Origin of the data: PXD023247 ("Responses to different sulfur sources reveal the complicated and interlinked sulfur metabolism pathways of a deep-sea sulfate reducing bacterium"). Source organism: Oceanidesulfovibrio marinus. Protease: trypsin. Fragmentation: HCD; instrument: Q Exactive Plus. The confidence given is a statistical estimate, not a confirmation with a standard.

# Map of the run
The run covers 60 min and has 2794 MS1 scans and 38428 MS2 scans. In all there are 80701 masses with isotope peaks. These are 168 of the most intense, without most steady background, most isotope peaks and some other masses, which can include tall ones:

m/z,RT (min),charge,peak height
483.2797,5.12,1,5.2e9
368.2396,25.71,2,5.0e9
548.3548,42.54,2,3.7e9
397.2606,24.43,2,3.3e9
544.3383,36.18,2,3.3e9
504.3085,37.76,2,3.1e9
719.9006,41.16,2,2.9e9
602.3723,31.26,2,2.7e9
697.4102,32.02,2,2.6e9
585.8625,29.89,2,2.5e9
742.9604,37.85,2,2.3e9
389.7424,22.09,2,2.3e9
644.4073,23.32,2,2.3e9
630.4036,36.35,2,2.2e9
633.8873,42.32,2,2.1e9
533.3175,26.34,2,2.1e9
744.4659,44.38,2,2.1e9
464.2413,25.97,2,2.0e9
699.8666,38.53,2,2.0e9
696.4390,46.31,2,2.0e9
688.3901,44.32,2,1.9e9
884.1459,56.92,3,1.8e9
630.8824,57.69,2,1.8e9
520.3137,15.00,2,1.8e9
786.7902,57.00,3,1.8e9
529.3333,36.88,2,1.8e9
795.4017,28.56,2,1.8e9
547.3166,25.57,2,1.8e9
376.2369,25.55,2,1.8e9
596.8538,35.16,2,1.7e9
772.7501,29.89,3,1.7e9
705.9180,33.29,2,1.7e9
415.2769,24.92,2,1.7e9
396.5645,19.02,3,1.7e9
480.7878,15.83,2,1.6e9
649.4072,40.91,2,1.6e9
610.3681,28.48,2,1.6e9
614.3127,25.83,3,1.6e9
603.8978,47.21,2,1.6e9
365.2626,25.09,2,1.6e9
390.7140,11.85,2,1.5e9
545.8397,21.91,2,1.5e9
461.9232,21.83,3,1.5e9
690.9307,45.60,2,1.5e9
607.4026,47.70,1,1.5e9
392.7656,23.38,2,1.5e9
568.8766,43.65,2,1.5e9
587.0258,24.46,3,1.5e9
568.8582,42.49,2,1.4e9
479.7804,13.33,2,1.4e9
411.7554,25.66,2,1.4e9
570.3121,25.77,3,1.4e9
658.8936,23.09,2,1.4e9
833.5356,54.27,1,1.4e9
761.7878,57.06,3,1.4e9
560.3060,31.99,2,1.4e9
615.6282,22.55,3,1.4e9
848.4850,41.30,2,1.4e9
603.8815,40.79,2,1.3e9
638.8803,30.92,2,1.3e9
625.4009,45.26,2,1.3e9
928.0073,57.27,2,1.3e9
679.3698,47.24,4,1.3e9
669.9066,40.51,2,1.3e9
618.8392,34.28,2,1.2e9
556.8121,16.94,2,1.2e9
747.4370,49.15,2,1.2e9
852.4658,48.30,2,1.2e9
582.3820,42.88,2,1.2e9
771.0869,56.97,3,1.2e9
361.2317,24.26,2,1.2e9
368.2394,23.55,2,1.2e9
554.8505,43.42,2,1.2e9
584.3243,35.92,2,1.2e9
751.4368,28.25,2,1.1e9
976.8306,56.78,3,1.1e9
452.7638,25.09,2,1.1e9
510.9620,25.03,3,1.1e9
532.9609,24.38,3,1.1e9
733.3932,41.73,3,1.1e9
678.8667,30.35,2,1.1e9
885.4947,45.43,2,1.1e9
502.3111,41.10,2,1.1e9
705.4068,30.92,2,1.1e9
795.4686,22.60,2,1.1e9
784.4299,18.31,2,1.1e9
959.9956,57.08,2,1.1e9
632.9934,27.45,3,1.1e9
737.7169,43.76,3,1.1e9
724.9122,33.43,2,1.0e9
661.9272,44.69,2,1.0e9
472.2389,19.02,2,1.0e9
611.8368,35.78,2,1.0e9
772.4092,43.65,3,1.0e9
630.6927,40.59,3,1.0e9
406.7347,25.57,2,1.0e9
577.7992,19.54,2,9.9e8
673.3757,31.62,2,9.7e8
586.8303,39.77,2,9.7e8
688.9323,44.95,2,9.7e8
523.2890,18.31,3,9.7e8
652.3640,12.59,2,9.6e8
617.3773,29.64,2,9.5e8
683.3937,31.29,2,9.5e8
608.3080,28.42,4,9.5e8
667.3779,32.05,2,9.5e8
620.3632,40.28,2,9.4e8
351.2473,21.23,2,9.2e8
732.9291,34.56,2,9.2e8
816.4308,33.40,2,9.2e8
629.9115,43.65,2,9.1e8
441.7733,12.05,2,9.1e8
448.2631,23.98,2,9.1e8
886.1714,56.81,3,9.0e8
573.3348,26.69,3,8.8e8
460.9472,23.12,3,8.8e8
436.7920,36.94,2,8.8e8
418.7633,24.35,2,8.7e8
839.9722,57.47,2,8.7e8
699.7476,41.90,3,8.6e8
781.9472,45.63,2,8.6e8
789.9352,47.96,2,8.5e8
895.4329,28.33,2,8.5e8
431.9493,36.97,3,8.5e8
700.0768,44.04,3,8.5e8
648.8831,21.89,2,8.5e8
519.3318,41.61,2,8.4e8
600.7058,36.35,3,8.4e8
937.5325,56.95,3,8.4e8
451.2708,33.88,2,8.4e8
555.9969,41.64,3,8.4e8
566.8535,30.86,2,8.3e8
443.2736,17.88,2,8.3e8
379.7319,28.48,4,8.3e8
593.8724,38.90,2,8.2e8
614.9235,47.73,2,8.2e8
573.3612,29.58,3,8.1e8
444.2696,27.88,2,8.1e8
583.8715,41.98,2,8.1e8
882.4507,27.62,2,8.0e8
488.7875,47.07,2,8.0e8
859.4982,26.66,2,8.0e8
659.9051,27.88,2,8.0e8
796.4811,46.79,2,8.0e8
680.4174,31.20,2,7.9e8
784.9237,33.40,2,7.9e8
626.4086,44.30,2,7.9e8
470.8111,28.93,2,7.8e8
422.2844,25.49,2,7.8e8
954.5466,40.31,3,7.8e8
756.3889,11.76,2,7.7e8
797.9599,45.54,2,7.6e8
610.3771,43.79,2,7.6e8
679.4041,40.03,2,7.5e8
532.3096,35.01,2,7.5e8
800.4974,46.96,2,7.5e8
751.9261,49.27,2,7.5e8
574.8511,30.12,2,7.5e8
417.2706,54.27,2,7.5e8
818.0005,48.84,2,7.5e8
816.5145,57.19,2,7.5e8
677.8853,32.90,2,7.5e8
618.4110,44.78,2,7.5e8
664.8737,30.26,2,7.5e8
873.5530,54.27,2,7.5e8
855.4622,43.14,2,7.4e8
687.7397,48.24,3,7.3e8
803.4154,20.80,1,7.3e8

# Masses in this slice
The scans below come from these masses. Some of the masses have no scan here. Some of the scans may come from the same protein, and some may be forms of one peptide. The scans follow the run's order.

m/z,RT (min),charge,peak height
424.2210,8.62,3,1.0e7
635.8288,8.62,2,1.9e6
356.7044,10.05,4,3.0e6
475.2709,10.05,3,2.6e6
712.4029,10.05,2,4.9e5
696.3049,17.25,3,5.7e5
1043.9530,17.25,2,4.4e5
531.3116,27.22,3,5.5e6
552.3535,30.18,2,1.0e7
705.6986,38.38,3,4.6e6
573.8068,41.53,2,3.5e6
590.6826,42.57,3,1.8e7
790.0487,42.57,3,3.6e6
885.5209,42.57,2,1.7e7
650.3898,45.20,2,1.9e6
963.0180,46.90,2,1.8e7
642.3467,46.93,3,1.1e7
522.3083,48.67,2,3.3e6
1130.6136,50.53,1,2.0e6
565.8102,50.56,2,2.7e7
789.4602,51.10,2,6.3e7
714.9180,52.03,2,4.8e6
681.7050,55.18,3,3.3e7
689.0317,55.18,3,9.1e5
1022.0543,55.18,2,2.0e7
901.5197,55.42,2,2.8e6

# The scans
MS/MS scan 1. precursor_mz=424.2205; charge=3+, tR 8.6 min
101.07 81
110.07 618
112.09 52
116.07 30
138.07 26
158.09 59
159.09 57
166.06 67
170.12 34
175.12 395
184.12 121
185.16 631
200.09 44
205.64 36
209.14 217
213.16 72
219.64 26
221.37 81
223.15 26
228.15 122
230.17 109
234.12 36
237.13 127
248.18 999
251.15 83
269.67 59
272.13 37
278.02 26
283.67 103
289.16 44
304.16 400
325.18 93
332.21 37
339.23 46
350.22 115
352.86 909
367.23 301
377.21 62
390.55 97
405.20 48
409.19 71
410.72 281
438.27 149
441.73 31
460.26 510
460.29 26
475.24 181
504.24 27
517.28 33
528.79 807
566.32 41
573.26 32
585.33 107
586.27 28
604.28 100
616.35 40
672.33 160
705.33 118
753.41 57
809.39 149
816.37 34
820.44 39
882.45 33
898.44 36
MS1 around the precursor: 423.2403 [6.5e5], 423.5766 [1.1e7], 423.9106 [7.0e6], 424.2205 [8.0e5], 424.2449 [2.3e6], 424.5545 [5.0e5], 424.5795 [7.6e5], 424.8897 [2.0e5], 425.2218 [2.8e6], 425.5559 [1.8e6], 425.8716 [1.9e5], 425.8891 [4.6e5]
Assignments: [(101.07, "immonium Q"), (110.07, "immonium H"), (112.09, "immonium R-NH3"), (158.09, "y1-NH3"), (159.09, "immonium W"), (175.12, "y1"), (184.12, "b1++"), (219.64, "b2++"), (230.17, "cleaved tag"), (272.13, "y2-NH3"), (283.67, "b3++"), (289.16, "y2"), (325.18, "b4-H2O++"), (339.23, "a1"), (367.23, "b1"), (438.27, "b2"), (475.24, "y3"), (566.32, "b3"), (586.27, "y4-H2O"), (604.28, "y4"), (705.33, "y5"), (816.37, "y6-NH3")]
Shortlist:
  (tmt)-HAQTEWNR (0.99)

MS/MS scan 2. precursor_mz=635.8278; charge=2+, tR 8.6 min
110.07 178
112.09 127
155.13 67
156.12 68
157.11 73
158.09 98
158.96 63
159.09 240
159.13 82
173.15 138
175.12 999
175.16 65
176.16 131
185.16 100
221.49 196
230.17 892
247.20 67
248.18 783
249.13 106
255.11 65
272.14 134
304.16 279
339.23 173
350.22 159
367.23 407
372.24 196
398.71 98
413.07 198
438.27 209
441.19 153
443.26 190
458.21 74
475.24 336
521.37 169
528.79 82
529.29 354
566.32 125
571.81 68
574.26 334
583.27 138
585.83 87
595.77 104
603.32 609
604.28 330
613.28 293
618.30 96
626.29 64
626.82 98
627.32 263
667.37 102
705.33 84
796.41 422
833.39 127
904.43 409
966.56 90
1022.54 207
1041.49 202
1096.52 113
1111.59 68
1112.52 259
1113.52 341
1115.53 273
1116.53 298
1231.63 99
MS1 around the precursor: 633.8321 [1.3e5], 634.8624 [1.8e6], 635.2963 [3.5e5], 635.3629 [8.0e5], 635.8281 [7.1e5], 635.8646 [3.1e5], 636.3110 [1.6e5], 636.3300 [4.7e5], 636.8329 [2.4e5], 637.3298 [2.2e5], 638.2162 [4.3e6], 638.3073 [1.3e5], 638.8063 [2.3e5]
Same neutral mass as scan 1, at another charge and at about the same time. The peaks in common include that scan's b1, b2, b3, y1, y3, y4 and y5.
Assignments: [(110.07, "immonium H"), (112.09, "immonium R-NH3"), (157.11, "y1-H2O"), (158.09, "y1-NH3"), (159.09, "immonium W"), (175.12, "y1"), (230.17, "cleaved tag"), (272.14, "y2-NH3"), (339.23, "a1"), (367.23, "b1"), (398.71, "b5++"), (438.27, "b2"), (458.21, "y3-NH3"), (475.24, "y3"), (566.32, "b3"), (604.28, "y4"), (626.82, "prec-H2O++"), (627.32, "prec-NH3++"), (667.37, "b4"), (705.33, "y5"), (796.41, "b5"), (833.39, "y6"), (904.43, "y7")]
Shortlist:
  (tmt)-HAQTEWNR (0.99)

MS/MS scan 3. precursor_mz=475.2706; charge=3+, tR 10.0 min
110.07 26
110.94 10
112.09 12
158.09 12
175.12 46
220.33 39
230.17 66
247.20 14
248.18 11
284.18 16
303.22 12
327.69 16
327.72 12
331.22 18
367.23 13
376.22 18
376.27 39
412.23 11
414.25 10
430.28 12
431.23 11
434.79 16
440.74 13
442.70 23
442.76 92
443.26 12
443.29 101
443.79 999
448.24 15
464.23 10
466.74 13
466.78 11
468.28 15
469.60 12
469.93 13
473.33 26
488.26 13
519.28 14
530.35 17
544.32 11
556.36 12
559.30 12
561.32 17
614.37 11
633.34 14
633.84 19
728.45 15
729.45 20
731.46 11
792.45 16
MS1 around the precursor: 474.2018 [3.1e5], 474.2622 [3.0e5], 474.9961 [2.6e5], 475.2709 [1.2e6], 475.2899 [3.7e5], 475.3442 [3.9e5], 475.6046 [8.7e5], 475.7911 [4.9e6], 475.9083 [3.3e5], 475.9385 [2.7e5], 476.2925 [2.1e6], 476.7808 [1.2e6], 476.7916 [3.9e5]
Assignments: [(110.07, "immonium H"), (112.09, "immonium R-NH3"), (158.09, "y1-NH3"), (175.12, "y1"), (230.17, "cleaved tag"), (367.23, "b1"), (376.22, "b4++"), (431.23, "y3"), (440.74, "b5++"), (464.23, "y7-NH3++"), (469.60, "prec-NH3+++"), (469.93, "prec-NH3+++ M+1"), (544.32, "y4"), (561.32, "b7++")]
Shortlist:
  (tmt)-HIRDELQQR (0.90)

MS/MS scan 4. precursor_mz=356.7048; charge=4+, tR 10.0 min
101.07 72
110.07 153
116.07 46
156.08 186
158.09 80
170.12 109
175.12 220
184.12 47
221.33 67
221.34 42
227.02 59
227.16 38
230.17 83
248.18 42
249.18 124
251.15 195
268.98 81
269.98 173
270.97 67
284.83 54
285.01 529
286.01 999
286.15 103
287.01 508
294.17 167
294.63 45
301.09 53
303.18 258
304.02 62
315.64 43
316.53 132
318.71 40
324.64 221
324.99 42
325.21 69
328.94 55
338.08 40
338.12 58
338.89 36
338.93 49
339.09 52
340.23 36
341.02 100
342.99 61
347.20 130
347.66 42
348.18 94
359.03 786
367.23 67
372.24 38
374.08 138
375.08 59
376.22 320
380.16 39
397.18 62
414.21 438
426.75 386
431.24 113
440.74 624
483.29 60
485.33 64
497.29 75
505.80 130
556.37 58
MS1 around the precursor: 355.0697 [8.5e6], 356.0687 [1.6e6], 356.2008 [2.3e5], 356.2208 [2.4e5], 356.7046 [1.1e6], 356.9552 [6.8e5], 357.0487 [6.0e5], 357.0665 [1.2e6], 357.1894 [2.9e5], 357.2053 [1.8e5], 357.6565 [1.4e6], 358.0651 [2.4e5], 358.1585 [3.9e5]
Same neutral mass as scan 3, at another charge and at about the same time. Recurring here: scan 3's b1, b4++, b5++, y1 and y3.
Assignments: [(101.07, "immonium Q"), (110.07, "immonium H"), (158.09, "y1-NH3"), (175.12, "y1"), (184.12, "b1++"), (230.17, "cleaved tag"), (251.15, "b4+++"), (286.15, "y2-NH3"), (294.17, "b5+++"), (303.18, "y2"), (318.71, "b3++"), (367.23, "b1"), (376.22, "b4++"), (414.21, "y3-NH3"), (431.24, "y3"), (440.74, "b5++"), (497.29, "b6++")]
Shortlist:
  (tmt)-HIRDELQQR (0.99)

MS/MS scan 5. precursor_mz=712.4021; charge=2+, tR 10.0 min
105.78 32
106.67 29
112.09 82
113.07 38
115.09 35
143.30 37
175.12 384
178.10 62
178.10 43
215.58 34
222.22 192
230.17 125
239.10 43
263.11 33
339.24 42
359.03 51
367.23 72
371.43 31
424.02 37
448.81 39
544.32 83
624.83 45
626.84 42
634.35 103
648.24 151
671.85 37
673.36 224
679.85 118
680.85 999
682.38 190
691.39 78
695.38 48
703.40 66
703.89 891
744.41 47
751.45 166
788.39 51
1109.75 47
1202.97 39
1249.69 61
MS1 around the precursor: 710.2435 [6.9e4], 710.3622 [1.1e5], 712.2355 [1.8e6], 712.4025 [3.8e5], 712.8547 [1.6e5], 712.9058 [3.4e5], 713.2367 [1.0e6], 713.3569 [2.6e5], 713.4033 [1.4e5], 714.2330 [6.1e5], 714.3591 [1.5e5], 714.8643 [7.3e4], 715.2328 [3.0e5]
Same neutral mass as scan 3, in a different charge state and at about the same time. The peaks in common include that scan's b1, y1 and y4.
Assignments: [(112.09, "immonium R-NH3"), (175.12, "y1"), (230.17, "cleaved tag"), (339.24, "a1"), (367.23, "b1"), (544.32, "y4"), (673.36, "y5"), (703.40, "prec-H2O++"), (703.89, "prec-NH3++"), (751.45, "b4"), (788.39, "y6"), (1249.69, "b8")]
Shortlist:
  (tmt)-HIRDELQQR (0.98)

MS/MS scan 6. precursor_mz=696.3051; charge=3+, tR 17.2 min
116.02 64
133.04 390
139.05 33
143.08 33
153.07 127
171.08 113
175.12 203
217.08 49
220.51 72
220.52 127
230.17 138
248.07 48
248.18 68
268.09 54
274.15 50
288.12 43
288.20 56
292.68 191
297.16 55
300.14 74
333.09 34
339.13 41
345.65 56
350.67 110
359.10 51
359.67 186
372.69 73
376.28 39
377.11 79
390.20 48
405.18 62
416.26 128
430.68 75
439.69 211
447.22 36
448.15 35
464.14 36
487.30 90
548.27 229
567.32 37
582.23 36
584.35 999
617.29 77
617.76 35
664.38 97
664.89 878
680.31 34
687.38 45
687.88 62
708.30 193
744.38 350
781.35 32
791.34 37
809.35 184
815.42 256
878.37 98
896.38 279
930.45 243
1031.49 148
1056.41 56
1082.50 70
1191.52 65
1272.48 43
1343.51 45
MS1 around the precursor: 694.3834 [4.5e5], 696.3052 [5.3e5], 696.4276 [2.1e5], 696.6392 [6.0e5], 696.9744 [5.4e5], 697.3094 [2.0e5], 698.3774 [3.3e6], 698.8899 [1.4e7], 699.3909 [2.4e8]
Assignments: [(133.04, "immonium C(cam)"), (175.12, "y1"), (217.08, "int TD"), (230.17, "cleaved tag"), (248.07, "int SC(cam)"), (288.12, "int TDA"), (288.20, "y2"), (292.68, "y6++"), (297.16, "int PAGA"), (359.10, "int C(cam)TD-H2O"), (372.69, "y7++"), (377.11, "int C(cam)TD"), (390.20, "b1"), (416.26, "y4"), (447.22, "b2"), (448.15, "int C(cam)TDA"), (464.14, "int SC(cam)TD"), (487.30, "y5"), (548.27, "b3"), (567.32, "y6-NH3"), (584.35, "y6"), (680.31, "a4"), (708.30, "b4"), (744.38, "y7"), (781.35, "a5"), (791.34, "b5-H2O"), (809.35, "b5"), (815.42, "y8"), (878.37, "b6-H2O"), (896.38, "b6"), (930.45, "y9"), (1031.49, "y10"), (1056.41, "b7"), (1191.52, "y11"), (1272.48, "b9"), (1343.51, "b10")]
Shortlist:
  (tmt)-C(cam)GTC(cam)TSC(cam)TDAC(cam)PAGAIR (0.99)

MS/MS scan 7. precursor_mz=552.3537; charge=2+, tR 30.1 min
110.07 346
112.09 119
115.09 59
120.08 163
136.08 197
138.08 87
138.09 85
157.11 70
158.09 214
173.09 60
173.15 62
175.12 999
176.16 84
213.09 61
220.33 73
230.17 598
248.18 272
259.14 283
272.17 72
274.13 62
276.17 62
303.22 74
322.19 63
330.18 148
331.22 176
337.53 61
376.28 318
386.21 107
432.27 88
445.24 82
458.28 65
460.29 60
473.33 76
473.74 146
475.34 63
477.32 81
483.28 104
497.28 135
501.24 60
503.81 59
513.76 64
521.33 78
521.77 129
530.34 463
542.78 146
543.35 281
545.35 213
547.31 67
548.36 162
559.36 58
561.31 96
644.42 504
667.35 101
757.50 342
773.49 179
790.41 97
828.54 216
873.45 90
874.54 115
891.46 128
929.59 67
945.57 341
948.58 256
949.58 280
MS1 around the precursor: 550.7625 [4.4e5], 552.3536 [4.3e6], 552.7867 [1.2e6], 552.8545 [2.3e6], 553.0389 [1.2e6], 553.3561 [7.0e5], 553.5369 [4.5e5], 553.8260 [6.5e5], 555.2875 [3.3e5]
Assignments: [(112.09, "immonium R-NH3"), (157.11, "y1-H2O"), (158.09, "y1-NH3"), (175.12, "y1"), (230.17, "cleaved tag"), (259.14, "y2-NH3"), (276.17, "y2"), (303.22, "a1"), (330.18, "y3-NH3"), (331.22, "b1"), (432.27, "b2"), (460.29, "y4"), (543.35, "prec-H2O++"), (545.35, "b3"), (559.36, "y5"), (644.42, "b4"), (757.50, "b5"), (773.49, "y7"), (828.54, "b6"), (929.59, "b7")]
Shortlist:
  (tmt)-TTLVLATR (0.99)

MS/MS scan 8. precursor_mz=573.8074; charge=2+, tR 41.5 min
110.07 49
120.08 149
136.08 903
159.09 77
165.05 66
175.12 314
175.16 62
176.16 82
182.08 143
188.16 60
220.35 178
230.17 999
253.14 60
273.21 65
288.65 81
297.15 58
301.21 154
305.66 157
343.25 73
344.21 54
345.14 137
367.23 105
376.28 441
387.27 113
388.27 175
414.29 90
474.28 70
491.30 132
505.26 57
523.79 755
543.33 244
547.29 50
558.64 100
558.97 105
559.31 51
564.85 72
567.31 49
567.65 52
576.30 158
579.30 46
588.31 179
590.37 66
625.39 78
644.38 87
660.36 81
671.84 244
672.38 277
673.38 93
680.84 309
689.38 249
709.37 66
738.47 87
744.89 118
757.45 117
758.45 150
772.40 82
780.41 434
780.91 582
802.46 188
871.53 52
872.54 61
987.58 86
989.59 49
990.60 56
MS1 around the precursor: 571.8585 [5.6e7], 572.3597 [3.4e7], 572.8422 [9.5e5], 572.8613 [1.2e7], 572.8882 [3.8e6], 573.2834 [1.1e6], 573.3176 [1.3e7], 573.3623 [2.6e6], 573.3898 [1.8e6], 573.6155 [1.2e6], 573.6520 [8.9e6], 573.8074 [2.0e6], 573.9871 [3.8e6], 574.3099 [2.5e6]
Assignments: [(136.08, "immonium Y"), (182.08, "y1"), (230.17, "cleaved tag"), (345.14, "y2"), (505.26, "b2"), (576.30, "b3"), (625.39, "b4-CH4SO"), (689.38, "b4"), (738.47, "b5-CH4SO"), (802.46, "b5")]
Shortlist:
  (tmt)-QM(ox)ALLYY (0.70)
  something else (0.30)

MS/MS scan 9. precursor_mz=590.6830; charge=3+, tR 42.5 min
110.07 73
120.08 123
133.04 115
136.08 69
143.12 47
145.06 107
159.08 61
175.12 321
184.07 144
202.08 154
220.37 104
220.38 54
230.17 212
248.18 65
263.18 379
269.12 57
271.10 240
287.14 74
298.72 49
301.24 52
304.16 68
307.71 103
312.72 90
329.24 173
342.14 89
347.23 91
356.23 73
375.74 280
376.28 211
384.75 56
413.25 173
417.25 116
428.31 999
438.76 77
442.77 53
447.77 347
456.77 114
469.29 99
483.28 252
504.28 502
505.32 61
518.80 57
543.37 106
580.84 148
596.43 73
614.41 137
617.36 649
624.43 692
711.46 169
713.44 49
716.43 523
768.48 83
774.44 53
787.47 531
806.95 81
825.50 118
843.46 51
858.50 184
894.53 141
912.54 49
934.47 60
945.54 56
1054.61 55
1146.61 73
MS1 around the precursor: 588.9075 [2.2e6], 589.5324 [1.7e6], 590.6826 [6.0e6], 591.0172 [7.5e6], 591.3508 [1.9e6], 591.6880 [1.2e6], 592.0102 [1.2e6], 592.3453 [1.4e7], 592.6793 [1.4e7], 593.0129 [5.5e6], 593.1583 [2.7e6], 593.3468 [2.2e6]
Assignments: [(145.06, "int SG"), (159.08, "int SA"), (175.12, "y1"), (184.07, "int SGG-H2O"), (202.08, "int SGG"), (230.17, "cleaved tag"), (287.14, "y2-NH3"), (301.24, "a1"), (304.16, "y2"), (329.24, "b1"), (417.25, "y3"), (428.31, "b2"), (504.28, "y4"), (596.43, "a4"), (617.36, "y5"), (624.43, "b4"), (711.46, "b5"), (716.43, "y6"), (768.48, "b6"), (787.47, "y7"), (825.50, "b7"), (858.50, "y8"), (894.53, "b8-H2O"), (912.54, "b8"), (945.54, "y9"), (1054.61, "b10"), (1146.61, "y12")]
Shortlist:
  (tmt)-VVPVSGGSAAVLSIER (0.99)

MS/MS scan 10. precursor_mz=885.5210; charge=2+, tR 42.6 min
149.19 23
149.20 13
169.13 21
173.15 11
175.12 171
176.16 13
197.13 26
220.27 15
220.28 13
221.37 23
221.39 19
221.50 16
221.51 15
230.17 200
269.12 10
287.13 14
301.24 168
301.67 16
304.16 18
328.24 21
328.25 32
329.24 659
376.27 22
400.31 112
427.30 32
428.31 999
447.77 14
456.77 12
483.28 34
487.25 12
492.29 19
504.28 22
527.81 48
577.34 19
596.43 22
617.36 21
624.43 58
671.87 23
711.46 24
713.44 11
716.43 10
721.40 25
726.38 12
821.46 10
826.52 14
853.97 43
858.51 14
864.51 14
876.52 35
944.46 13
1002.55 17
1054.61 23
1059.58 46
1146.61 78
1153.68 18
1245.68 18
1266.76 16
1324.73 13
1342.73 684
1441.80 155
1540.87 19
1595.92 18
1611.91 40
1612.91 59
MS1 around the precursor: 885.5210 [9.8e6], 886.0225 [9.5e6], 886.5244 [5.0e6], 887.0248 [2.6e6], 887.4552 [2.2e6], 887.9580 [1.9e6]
Same neutral mass as scan 9, in a different charge state and at about the same time. The peaks in common include scan 9's b10, y1, y2, y4, y5, y6, y8 and y12.
Assignments: [(169.13, "int VP-CO"), (175.12, "y1"), (197.13, "int VP"), (230.17, "cleaved tag"), (287.13, "y2-NH3"), (301.24, "a1"), (304.16, "y2"), (329.24, "b1"), (400.31, "a2"), (428.31, "b2"), (487.25, "y4-NH3"), (504.28, "y4"), (596.43, "a4"), (617.36, "y5"), (624.43, "b4"), (671.87, "y14++"), (711.46, "b5"), (716.43, "y6"), (721.40, "y15++"), (858.51, "y8"), (876.52, "prec-H2O++"), (1002.55, "y10"), (1054.61, "b10"), (1059.58, "y11"), (1146.61, "y12"), (1153.68, "b11"), (1245.68, "y13"), (1266.76, "b12"), (1324.73, "y14-H2O"), (1342.73, "y14"), (1441.80, "y15"), (1595.92, "b15")]
Shortlist:
  (tmt)-VVPVSGGSAAVLSIER (0.99)

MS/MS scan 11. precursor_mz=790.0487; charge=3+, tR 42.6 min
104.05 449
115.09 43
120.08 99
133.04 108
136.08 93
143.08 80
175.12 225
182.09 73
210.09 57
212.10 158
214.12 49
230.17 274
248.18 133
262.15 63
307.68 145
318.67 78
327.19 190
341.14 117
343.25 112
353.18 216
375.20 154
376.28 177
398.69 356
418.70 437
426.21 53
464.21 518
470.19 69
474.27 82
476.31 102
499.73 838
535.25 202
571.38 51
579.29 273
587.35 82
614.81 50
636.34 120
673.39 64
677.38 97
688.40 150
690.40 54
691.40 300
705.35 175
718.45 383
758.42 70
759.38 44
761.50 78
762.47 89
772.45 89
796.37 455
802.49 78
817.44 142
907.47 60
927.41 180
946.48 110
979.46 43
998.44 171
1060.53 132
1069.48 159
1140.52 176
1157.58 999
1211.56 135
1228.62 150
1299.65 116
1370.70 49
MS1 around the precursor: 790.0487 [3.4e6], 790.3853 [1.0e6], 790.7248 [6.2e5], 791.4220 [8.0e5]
Assignments: [(104.05, "immonium M"), (115.09, "int AA-CO"), (120.08, "immonium F"), (133.04, "immonium C(cam)"), (143.08, "int AA"), (175.12, "y1"), (212.10, "int PN"), (214.12, "int AAA"), (230.17, "cleaved tag"), (341.14, "int PNE"), (375.20, "y3"), (470.19, "int PNEE"), (474.27, "y4"), (476.31, "b2"), (579.29, "y10++"), (587.35, "y5"), (614.81, "y11++"), (636.34, "b3"), (688.40, "y6"), (796.37, "b4"), (817.44, "y7"), (927.41, "b5"), (946.48, "y8"), (998.44, "b6"), (1060.53, "y9"), (1069.48, "b7"), (1140.52, "b8"), (1157.58, "y10"), (1211.56, "b9"), (1228.62, "y11"), (1299.65, "y12"), (1370.70, "y13")]
Shortlist:
  (tmt)-FVC(cam)C(cam)MAAAAPNEETLVAER (0.99)

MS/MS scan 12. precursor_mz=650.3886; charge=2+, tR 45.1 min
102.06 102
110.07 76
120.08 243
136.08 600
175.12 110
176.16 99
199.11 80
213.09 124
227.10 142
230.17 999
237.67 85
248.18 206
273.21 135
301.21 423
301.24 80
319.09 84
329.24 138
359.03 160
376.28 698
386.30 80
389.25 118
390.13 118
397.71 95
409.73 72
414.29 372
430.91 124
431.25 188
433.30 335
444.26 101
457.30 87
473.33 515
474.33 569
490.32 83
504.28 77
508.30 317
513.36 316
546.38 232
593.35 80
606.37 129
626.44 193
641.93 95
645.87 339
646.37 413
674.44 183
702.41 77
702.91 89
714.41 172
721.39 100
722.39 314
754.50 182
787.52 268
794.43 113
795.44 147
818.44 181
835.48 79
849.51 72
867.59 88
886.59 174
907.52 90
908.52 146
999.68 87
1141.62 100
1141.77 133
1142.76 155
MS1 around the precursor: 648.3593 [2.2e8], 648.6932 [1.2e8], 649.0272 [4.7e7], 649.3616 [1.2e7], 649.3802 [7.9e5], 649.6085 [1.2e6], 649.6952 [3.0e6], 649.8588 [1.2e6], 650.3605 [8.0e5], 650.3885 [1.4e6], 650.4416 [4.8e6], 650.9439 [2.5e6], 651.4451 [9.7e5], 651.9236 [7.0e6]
Assignments: none made
Shortlist: no reliable match

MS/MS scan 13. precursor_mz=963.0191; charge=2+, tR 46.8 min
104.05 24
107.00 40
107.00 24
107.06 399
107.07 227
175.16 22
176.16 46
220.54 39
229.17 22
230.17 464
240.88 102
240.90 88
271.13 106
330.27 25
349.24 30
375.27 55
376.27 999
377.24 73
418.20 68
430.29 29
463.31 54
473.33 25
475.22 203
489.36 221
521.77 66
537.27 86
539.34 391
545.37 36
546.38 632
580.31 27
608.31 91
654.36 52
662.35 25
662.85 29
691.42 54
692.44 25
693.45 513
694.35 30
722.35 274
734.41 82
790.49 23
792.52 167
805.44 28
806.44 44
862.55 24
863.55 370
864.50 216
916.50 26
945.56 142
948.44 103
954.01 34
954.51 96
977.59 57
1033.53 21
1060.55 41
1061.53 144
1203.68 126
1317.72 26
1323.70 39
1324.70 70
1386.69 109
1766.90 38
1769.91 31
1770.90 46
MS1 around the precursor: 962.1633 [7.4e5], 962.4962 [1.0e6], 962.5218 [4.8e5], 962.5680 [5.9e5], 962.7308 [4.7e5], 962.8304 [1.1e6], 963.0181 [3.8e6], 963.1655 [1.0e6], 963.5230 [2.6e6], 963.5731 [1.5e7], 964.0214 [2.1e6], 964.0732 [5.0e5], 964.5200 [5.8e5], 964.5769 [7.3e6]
Assignments: [(230.17, "cleaved tag"), (349.24, "a1"), (376.27, "y1"), (377.24, "b1"), (537.27, "b2"), (539.34, "y2"), (580.31, "a3"), (608.31, "b3"), (654.36, "y3"), (694.35, "a4"), (722.35, "b4"), (864.50, "y5"), (948.44, "b6"), (954.01, "prec-H2O++"), (954.51, "prec-NH3++"), (977.59, "y6"), (1033.53, "a7"), (1061.53, "b7"), (1203.68, "y8"), (1317.72, "y9"), (1386.69, "b10")]
Shortlist:
  (tmt)-FC(cam)ANPELPLDYK(tmt) (0.99)

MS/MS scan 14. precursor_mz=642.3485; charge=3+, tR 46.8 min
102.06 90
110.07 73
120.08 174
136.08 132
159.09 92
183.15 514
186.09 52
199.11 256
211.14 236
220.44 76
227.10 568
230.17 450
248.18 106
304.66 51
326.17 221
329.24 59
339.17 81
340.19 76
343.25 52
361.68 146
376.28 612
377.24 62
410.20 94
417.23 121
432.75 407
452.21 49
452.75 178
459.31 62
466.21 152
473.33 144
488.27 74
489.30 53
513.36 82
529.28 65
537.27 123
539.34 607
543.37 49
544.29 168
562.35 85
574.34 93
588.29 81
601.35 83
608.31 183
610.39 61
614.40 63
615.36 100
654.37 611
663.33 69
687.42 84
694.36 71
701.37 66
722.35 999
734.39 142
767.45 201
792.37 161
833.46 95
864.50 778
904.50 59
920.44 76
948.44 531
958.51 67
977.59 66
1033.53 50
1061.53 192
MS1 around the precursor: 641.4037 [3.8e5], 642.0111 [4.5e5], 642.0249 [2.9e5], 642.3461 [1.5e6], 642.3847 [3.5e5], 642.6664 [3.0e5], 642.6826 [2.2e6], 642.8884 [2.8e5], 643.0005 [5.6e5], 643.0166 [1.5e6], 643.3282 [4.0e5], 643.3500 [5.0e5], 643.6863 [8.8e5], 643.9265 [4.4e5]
The same neutral mass as scan 13, in a different charge state and at about the same time. The peaks in common include that scan's b4, b6, b7, y1, y2, y3, y5 and y6.
Assignments: [(102.06, "immonium E"), (120.08, "immonium F"), (136.08, "immonium Y"), (183.15, "int LP-CO"), (186.09, "int AN"), (199.11, "int PE-CO"), (211.14, "int LP"), (227.10, "int PE"), (230.17, "cleaved tag"), (326.17, "int PLD"), (340.19, "int PEL"), (376.28, "y1"), (377.24, "b1"), (432.75, "y5++"), (489.30, "y6++"), (537.27, "b2"), (539.34, "y2"), (608.31, "b3"), (654.37, "y3"), (694.36, "a4"), (722.35, "b4"), (767.45, "y4"), (864.50, "y5"), (948.44, "b6"), (977.59, "y6"), (1033.53, "a7"), (1061.53, "b7")]
Shortlist:
  (tmt)-FC(cam)ANPELPLDYK(tmt) (0.99)

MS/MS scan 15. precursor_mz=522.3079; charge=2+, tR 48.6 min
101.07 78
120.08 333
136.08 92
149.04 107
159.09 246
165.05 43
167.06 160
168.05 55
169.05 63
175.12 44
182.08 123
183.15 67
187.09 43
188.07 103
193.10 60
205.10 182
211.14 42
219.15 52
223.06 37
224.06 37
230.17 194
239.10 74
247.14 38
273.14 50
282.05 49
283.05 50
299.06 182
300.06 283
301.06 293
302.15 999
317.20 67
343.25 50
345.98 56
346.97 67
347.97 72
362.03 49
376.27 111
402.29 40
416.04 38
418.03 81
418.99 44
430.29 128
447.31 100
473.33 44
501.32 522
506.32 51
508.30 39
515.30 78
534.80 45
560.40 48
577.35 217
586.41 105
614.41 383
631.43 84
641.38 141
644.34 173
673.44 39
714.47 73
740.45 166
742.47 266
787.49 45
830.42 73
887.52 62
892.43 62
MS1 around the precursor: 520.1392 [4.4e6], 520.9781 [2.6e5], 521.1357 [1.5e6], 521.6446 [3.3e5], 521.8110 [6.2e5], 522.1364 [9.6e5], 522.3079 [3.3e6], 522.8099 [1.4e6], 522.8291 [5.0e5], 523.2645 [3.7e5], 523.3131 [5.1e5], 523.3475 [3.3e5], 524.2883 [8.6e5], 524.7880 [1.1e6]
Assignments: none made
Shortlist: not identified

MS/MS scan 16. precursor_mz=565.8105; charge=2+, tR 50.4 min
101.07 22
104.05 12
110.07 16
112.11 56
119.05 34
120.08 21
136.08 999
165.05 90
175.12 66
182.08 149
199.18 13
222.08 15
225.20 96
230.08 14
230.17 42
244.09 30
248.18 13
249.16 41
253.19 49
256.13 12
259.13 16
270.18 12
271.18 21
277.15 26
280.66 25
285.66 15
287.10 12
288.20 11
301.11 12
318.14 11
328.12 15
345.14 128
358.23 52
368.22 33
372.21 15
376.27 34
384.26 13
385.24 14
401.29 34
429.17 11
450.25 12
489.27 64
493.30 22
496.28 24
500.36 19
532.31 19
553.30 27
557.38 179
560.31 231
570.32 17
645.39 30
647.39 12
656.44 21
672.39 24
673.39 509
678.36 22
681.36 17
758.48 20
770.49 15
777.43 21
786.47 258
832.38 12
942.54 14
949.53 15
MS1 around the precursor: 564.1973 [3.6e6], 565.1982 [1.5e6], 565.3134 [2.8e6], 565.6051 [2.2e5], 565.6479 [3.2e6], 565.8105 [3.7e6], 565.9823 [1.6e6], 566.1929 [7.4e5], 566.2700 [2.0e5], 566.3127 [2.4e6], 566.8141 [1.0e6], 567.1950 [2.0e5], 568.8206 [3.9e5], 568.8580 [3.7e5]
Assignments: [(101.07, "immonium Q"), (104.05, "immonium M"), (136.08, "immonium Y"), (182.08, "y1"), (230.17, "cleaved tag"), (249.16, "int LY-CO"), (277.15, "int LY"), (345.14, "y2"), (358.23, "b1"), (489.27, "b2"), (532.31, "a3"), (553.30, "y4-H2O"), (560.31, "b3"), (645.39, "a4"), (673.39, "b4"), (758.48, "a5"), (786.47, "b5"), (949.53, "b6")]
Shortlist:
  (tmt)-QMALLYY (0.98)

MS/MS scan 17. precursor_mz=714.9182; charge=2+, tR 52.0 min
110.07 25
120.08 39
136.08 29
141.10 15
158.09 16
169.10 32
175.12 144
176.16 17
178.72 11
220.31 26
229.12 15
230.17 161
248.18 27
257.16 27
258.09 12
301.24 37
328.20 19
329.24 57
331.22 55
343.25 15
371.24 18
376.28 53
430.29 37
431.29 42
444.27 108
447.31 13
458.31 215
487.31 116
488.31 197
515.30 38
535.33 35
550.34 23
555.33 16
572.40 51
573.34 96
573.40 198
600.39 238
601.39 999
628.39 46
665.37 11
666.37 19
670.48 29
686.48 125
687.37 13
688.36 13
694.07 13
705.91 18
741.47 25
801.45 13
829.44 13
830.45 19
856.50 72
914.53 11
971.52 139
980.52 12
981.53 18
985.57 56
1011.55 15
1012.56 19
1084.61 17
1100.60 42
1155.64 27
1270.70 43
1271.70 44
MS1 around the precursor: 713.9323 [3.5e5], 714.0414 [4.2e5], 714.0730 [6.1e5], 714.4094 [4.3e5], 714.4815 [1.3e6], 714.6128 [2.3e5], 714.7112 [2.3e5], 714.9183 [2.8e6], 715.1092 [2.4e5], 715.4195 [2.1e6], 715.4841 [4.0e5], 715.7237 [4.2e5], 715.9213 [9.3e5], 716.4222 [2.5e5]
Assignments: [(158.09, "y1-NH3"), (175.12, "y1"), (230.17, "cleaved tag"), (257.16, "y2-NH3"), (301.24, "a1"), (328.20, "y3-NH3"), (329.24, "b1"), (444.27, "b2"), (458.31, "y4"), (487.31, "a3"), (515.30, "b3"), (573.34, "y5"), (600.39, "a4"), (628.39, "b4"), (688.36, "y6"), (705.91, "prec-H2O++"), (741.47, "b5"), (801.45, "y7"), (856.50, "b6"), (914.53, "y8"), (971.52, "b7"), (985.57, "y9"), (1084.61, "b8"), (1100.60, "y10"), (1155.64, "b9")]
Shortlist:
  (tmt)-VN(deam)ALLDDIAVR (0.99)

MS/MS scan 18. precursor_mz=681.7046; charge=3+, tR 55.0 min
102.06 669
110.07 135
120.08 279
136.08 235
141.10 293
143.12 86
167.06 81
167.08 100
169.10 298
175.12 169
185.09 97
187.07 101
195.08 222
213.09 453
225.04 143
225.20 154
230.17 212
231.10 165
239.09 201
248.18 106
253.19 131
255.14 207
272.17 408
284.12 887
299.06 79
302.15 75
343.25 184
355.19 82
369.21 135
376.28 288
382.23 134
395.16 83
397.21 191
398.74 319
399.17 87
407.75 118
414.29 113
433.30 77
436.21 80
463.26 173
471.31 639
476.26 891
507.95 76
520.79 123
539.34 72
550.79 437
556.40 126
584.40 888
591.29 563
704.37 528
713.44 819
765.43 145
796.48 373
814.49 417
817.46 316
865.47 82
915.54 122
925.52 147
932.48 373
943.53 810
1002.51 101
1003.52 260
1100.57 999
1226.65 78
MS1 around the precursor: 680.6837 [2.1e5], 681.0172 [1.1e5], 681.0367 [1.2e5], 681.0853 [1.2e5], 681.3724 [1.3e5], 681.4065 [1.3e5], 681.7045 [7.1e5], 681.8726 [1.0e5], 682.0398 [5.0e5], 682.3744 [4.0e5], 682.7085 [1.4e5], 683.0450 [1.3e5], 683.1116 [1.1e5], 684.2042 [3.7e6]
Assignments: [(102.06, "immonium E"), (120.08, "immonium F"), (141.10, "int PA-CO"), (169.10, "int PA"), (175.12, "y1"), (187.07, "int AD"), (213.09, "int ET-H2O"), (230.17, "cleaved tag"), (231.10, "int ET"), (255.14, "y2-NH3"), (272.17, "y2"), (284.12, "int PAD"), (302.15, "int GFP"), (343.25, "b1"), (397.21, "int PADL"), (414.29, "b2"), (471.31, "b3"), (476.26, "y4"), (550.79, "y10++"), (556.40, "a4"), (584.40, "b4"), (591.29, "y5"), (704.37, "y6"), (713.44, "b5"), (796.48, "b6-H2O"), (814.49, "b6"), (817.46, "y7"), (915.54, "a7"), (925.52, "b7-H2O"), (932.48, "y8"), (943.53, "b7"), (1003.52, "y9"), (1100.57, "y10"), (1226.65, "b10")]
Shortlist:
  (tmt)-LAGIETEPADLLDGFPR (0.99)

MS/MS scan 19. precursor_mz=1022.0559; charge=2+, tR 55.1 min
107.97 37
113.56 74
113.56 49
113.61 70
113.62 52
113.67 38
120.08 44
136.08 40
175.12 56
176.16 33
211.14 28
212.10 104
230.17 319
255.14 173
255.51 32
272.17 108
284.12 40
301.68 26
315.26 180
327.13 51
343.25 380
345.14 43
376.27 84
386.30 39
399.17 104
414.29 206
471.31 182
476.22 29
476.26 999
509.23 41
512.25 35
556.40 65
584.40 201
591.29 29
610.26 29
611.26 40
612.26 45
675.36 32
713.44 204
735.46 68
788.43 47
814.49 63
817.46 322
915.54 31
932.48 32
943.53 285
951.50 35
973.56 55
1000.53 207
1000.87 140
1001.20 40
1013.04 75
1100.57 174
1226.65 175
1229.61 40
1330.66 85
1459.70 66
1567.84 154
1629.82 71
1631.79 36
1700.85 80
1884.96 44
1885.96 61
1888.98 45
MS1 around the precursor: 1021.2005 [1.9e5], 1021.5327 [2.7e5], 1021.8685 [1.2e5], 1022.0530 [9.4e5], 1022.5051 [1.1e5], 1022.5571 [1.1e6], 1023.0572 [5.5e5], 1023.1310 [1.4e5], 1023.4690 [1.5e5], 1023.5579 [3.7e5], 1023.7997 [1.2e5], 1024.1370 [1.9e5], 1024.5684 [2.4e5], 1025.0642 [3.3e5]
The same neutral mass as scan 18, in a different charge state and at about the same time. The peaks in common include that scan's b10, y1, y2, y4, y5, y7, y8 and y10.
Assignments: [(120.08, "immonium F"), (175.12, "y1"), (230.17, "cleaved tag"), (255.14, "y2-NH3"), (272.17, "y2"), (284.12, "int PAD"), (315.26, "a1"), (343.25, "b1"), (386.30, "a2"), (414.29, "b2"), (471.31, "b3"), (476.26, "y4"), (556.40, "a4"), (584.40, "b4"), (591.29, "y5"), (713.44, "b5"), (814.49, "b6"), (817.46, "y7"), (915.54, "a7"), (932.48, "y8"), (943.53, "b7"), (1013.04, "prec-H2O++"), (1100.57, "y10"), (1226.65, "b10"), (1229.61, "y11"), (1330.66, "y12"), (1459.70, "y13"), (1567.84, "b13"), (1629.82, "y15"), (1700.85, "y16")]
Shortlist:
  (tmt)-LAGIETEPADLLDGFPR (0.99)

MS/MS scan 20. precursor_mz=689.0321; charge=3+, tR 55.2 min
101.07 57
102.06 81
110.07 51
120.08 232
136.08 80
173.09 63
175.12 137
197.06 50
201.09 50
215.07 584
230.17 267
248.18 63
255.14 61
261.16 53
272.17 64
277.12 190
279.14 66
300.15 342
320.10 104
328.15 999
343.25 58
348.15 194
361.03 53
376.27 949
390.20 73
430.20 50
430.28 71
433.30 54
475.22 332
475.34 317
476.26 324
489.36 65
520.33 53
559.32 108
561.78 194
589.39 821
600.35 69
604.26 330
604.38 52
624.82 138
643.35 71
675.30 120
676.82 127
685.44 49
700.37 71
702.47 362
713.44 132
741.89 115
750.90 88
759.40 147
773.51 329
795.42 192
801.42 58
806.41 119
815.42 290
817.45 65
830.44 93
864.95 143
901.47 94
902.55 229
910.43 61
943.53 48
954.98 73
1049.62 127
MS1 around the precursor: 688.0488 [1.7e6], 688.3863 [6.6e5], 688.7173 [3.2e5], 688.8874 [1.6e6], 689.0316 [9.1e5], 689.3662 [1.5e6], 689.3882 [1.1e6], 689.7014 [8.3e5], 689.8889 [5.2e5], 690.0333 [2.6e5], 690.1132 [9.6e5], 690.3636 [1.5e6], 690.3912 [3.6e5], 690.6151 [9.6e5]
Assignments: [(102.06, "immonium E"), (120.08, "immonium F"), (175.12, "y1"), (230.17, "cleaved tag"), (255.14, "y2-NH3"), (272.17, "y2"), (343.25, "b1"), (476.26, "y4"), (561.78, "y10++"), (676.82, "y12++"), (685.44, "a5"), (713.44, "b5"), (817.45, "y7"), (943.53, "b7")]
Shortlist:
  (tmt)-LAGIETEPADLLDGFPR with a sodium ion in place of a proton (+21.982 Da); the site is not settled (0.40)
  something else (0.60)

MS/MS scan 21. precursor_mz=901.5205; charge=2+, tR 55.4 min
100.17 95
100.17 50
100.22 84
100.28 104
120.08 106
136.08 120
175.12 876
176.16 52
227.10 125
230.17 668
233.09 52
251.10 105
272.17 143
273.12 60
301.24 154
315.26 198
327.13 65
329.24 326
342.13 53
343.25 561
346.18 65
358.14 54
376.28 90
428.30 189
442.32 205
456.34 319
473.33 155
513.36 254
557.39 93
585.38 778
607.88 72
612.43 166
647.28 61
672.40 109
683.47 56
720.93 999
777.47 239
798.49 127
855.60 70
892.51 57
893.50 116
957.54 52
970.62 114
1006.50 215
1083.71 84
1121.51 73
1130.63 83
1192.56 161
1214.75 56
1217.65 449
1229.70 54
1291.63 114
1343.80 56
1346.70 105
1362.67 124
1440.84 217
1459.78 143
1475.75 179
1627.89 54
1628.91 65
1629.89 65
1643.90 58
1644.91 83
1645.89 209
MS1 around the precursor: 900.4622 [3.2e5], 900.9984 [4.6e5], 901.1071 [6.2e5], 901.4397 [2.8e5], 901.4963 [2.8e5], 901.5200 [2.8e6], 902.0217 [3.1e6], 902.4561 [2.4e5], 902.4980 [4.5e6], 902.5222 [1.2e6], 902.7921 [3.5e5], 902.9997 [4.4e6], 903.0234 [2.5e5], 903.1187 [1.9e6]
Assignments: [(136.08, "immonium Y"), (175.12, "y1"), (230.17, "cleaved tag"), (273.12, "y2-NH3"), (315.26, "a1"), (343.25, "b1"), (456.34, "b2"), (557.39, "a3"), (585.38, "b3"), (672.40, "y6"), (892.51, "prec-H2O++"), (957.54, "y9"), (1130.63, "b8"), (1217.65, "y11"), (1229.70, "b9"), (1346.70, "y12"), (1459.78, "y13")]
Shortlist:
  (tmt)-LLEPYGVEVLGLDR (0.99)

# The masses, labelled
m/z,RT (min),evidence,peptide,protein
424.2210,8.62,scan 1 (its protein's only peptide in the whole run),(tmt)-HAQTEWNR,Histidine phosphatase family protein (A0ABX6NKU6) (rests on one peptide)
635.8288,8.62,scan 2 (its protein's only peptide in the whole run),(tmt)-HAQTEWNR,Histidine phosphatase family protein (A0ABX6NKU6) (rests on one peptide)
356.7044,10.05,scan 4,(tmt)-HIRDELQQR,Epoxyqueuosine reductase (A0A6P1ZHM7)
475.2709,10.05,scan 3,(tmt)-HIRDELQQR,Epoxyqueuosine reductase (A0A6P1ZHM7)
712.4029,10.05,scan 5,(tmt)-HIRDELQQR,Epoxyqueuosine reductase (A0A6P1ZHM7)
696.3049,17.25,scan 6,(tmt)-C(cam)GTC(cam)TSC(cam)TDAC(cam)PAGAIR,Epoxyqueuosine reductase (A0A6P1ZHM7)
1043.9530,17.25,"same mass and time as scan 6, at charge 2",(tmt)-C(cam)GTC(cam)TSC(cam)TDAC(cam)PAGAIR,Epoxyqueuosine reductase (A0A6P1ZHM7)
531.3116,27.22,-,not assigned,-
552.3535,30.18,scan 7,(tmt)-TTLVLATR,dITP/XTP pyrophosphatase (A0A6P1ZMX4)
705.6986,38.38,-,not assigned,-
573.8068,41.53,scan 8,(tmt)-QM(ox)ALLYY (uncertain),"rpsR, if the peptide is right"
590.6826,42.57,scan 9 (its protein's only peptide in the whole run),(tmt)-VVPVSGGSAAVLSIER,rseP (rests on one peptide)
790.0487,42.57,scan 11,(tmt)-FVC(cam)C(cam)MAAAAPNEETLVAER,dITP/XTP pyrophosphatase (A0A6P1ZMX4)
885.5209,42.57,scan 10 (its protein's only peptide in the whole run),(tmt)-VVPVSGGSAAVLSIER,rseP (rests on one peptide)
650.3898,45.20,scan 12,not assigned,-
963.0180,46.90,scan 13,(tmt)-FC(cam)ANPELPLDYK(tmt),rpsR
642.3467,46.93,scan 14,(tmt)-FC(cam)ANPELPLDYK(tmt),rpsR
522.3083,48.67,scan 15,not assigned,-
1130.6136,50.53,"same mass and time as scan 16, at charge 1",(tmt)-QMALLYY,rpsR
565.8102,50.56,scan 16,(tmt)-QMALLYY,rpsR
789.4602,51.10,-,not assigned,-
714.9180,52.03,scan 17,(tmt)-VN(deam)ALLDDIAVR,Epoxyqueuosine reductase (A0A6P1ZHM7)
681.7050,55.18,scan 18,(tmt)-LAGIETEPADLLDGFPR,Epoxyqueuosine reductase (A0A6P1ZHM7)
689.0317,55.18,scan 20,(tmt)-LAGIETEPADLLDGFPR with a sodium ion in place of a proton (+21.982 Da); the site is not settled (only a guess),"Epoxyqueuosine reductase (A0A6P1ZHM7), if the peptide is right"
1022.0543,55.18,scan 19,(tmt)-LAGIETEPADLLDGFPR,Epoxyqueuosine reductase (A0A6P1ZHM7)
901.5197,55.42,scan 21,(tmt)-LLEPYGVEVLGLDR,dITP/XTP pyrophosphatase (A0A6P1ZMX4)

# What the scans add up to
- Scans 3, 4, 5, 6, 17, 18 and 19: 4 peptides of Epoxyqueuosine reductase (DQK91_09475, A0A6P1ZHM7). These scans cover residues 6-14, 31-47, 78-88 and 168-184 of its 242 residues. Scan 20 may belong here too.
- Scans 7, 11 and 21: 3 peptides of dITP/XTP pyrophosphatase (DQK91_03315, A0A6P1ZMX4). These scans cover residues 2-9, 20-33 and 127-145 of its 212 residues.
- Scans 13, 14 and 16: 2 peptides of Small ribosomal subunit protein bS18 (rpsR, A0A6P1ZH81). These scans cover residues 16-27 and 67-73 of its 87 residues. Scan 8 may belong here too.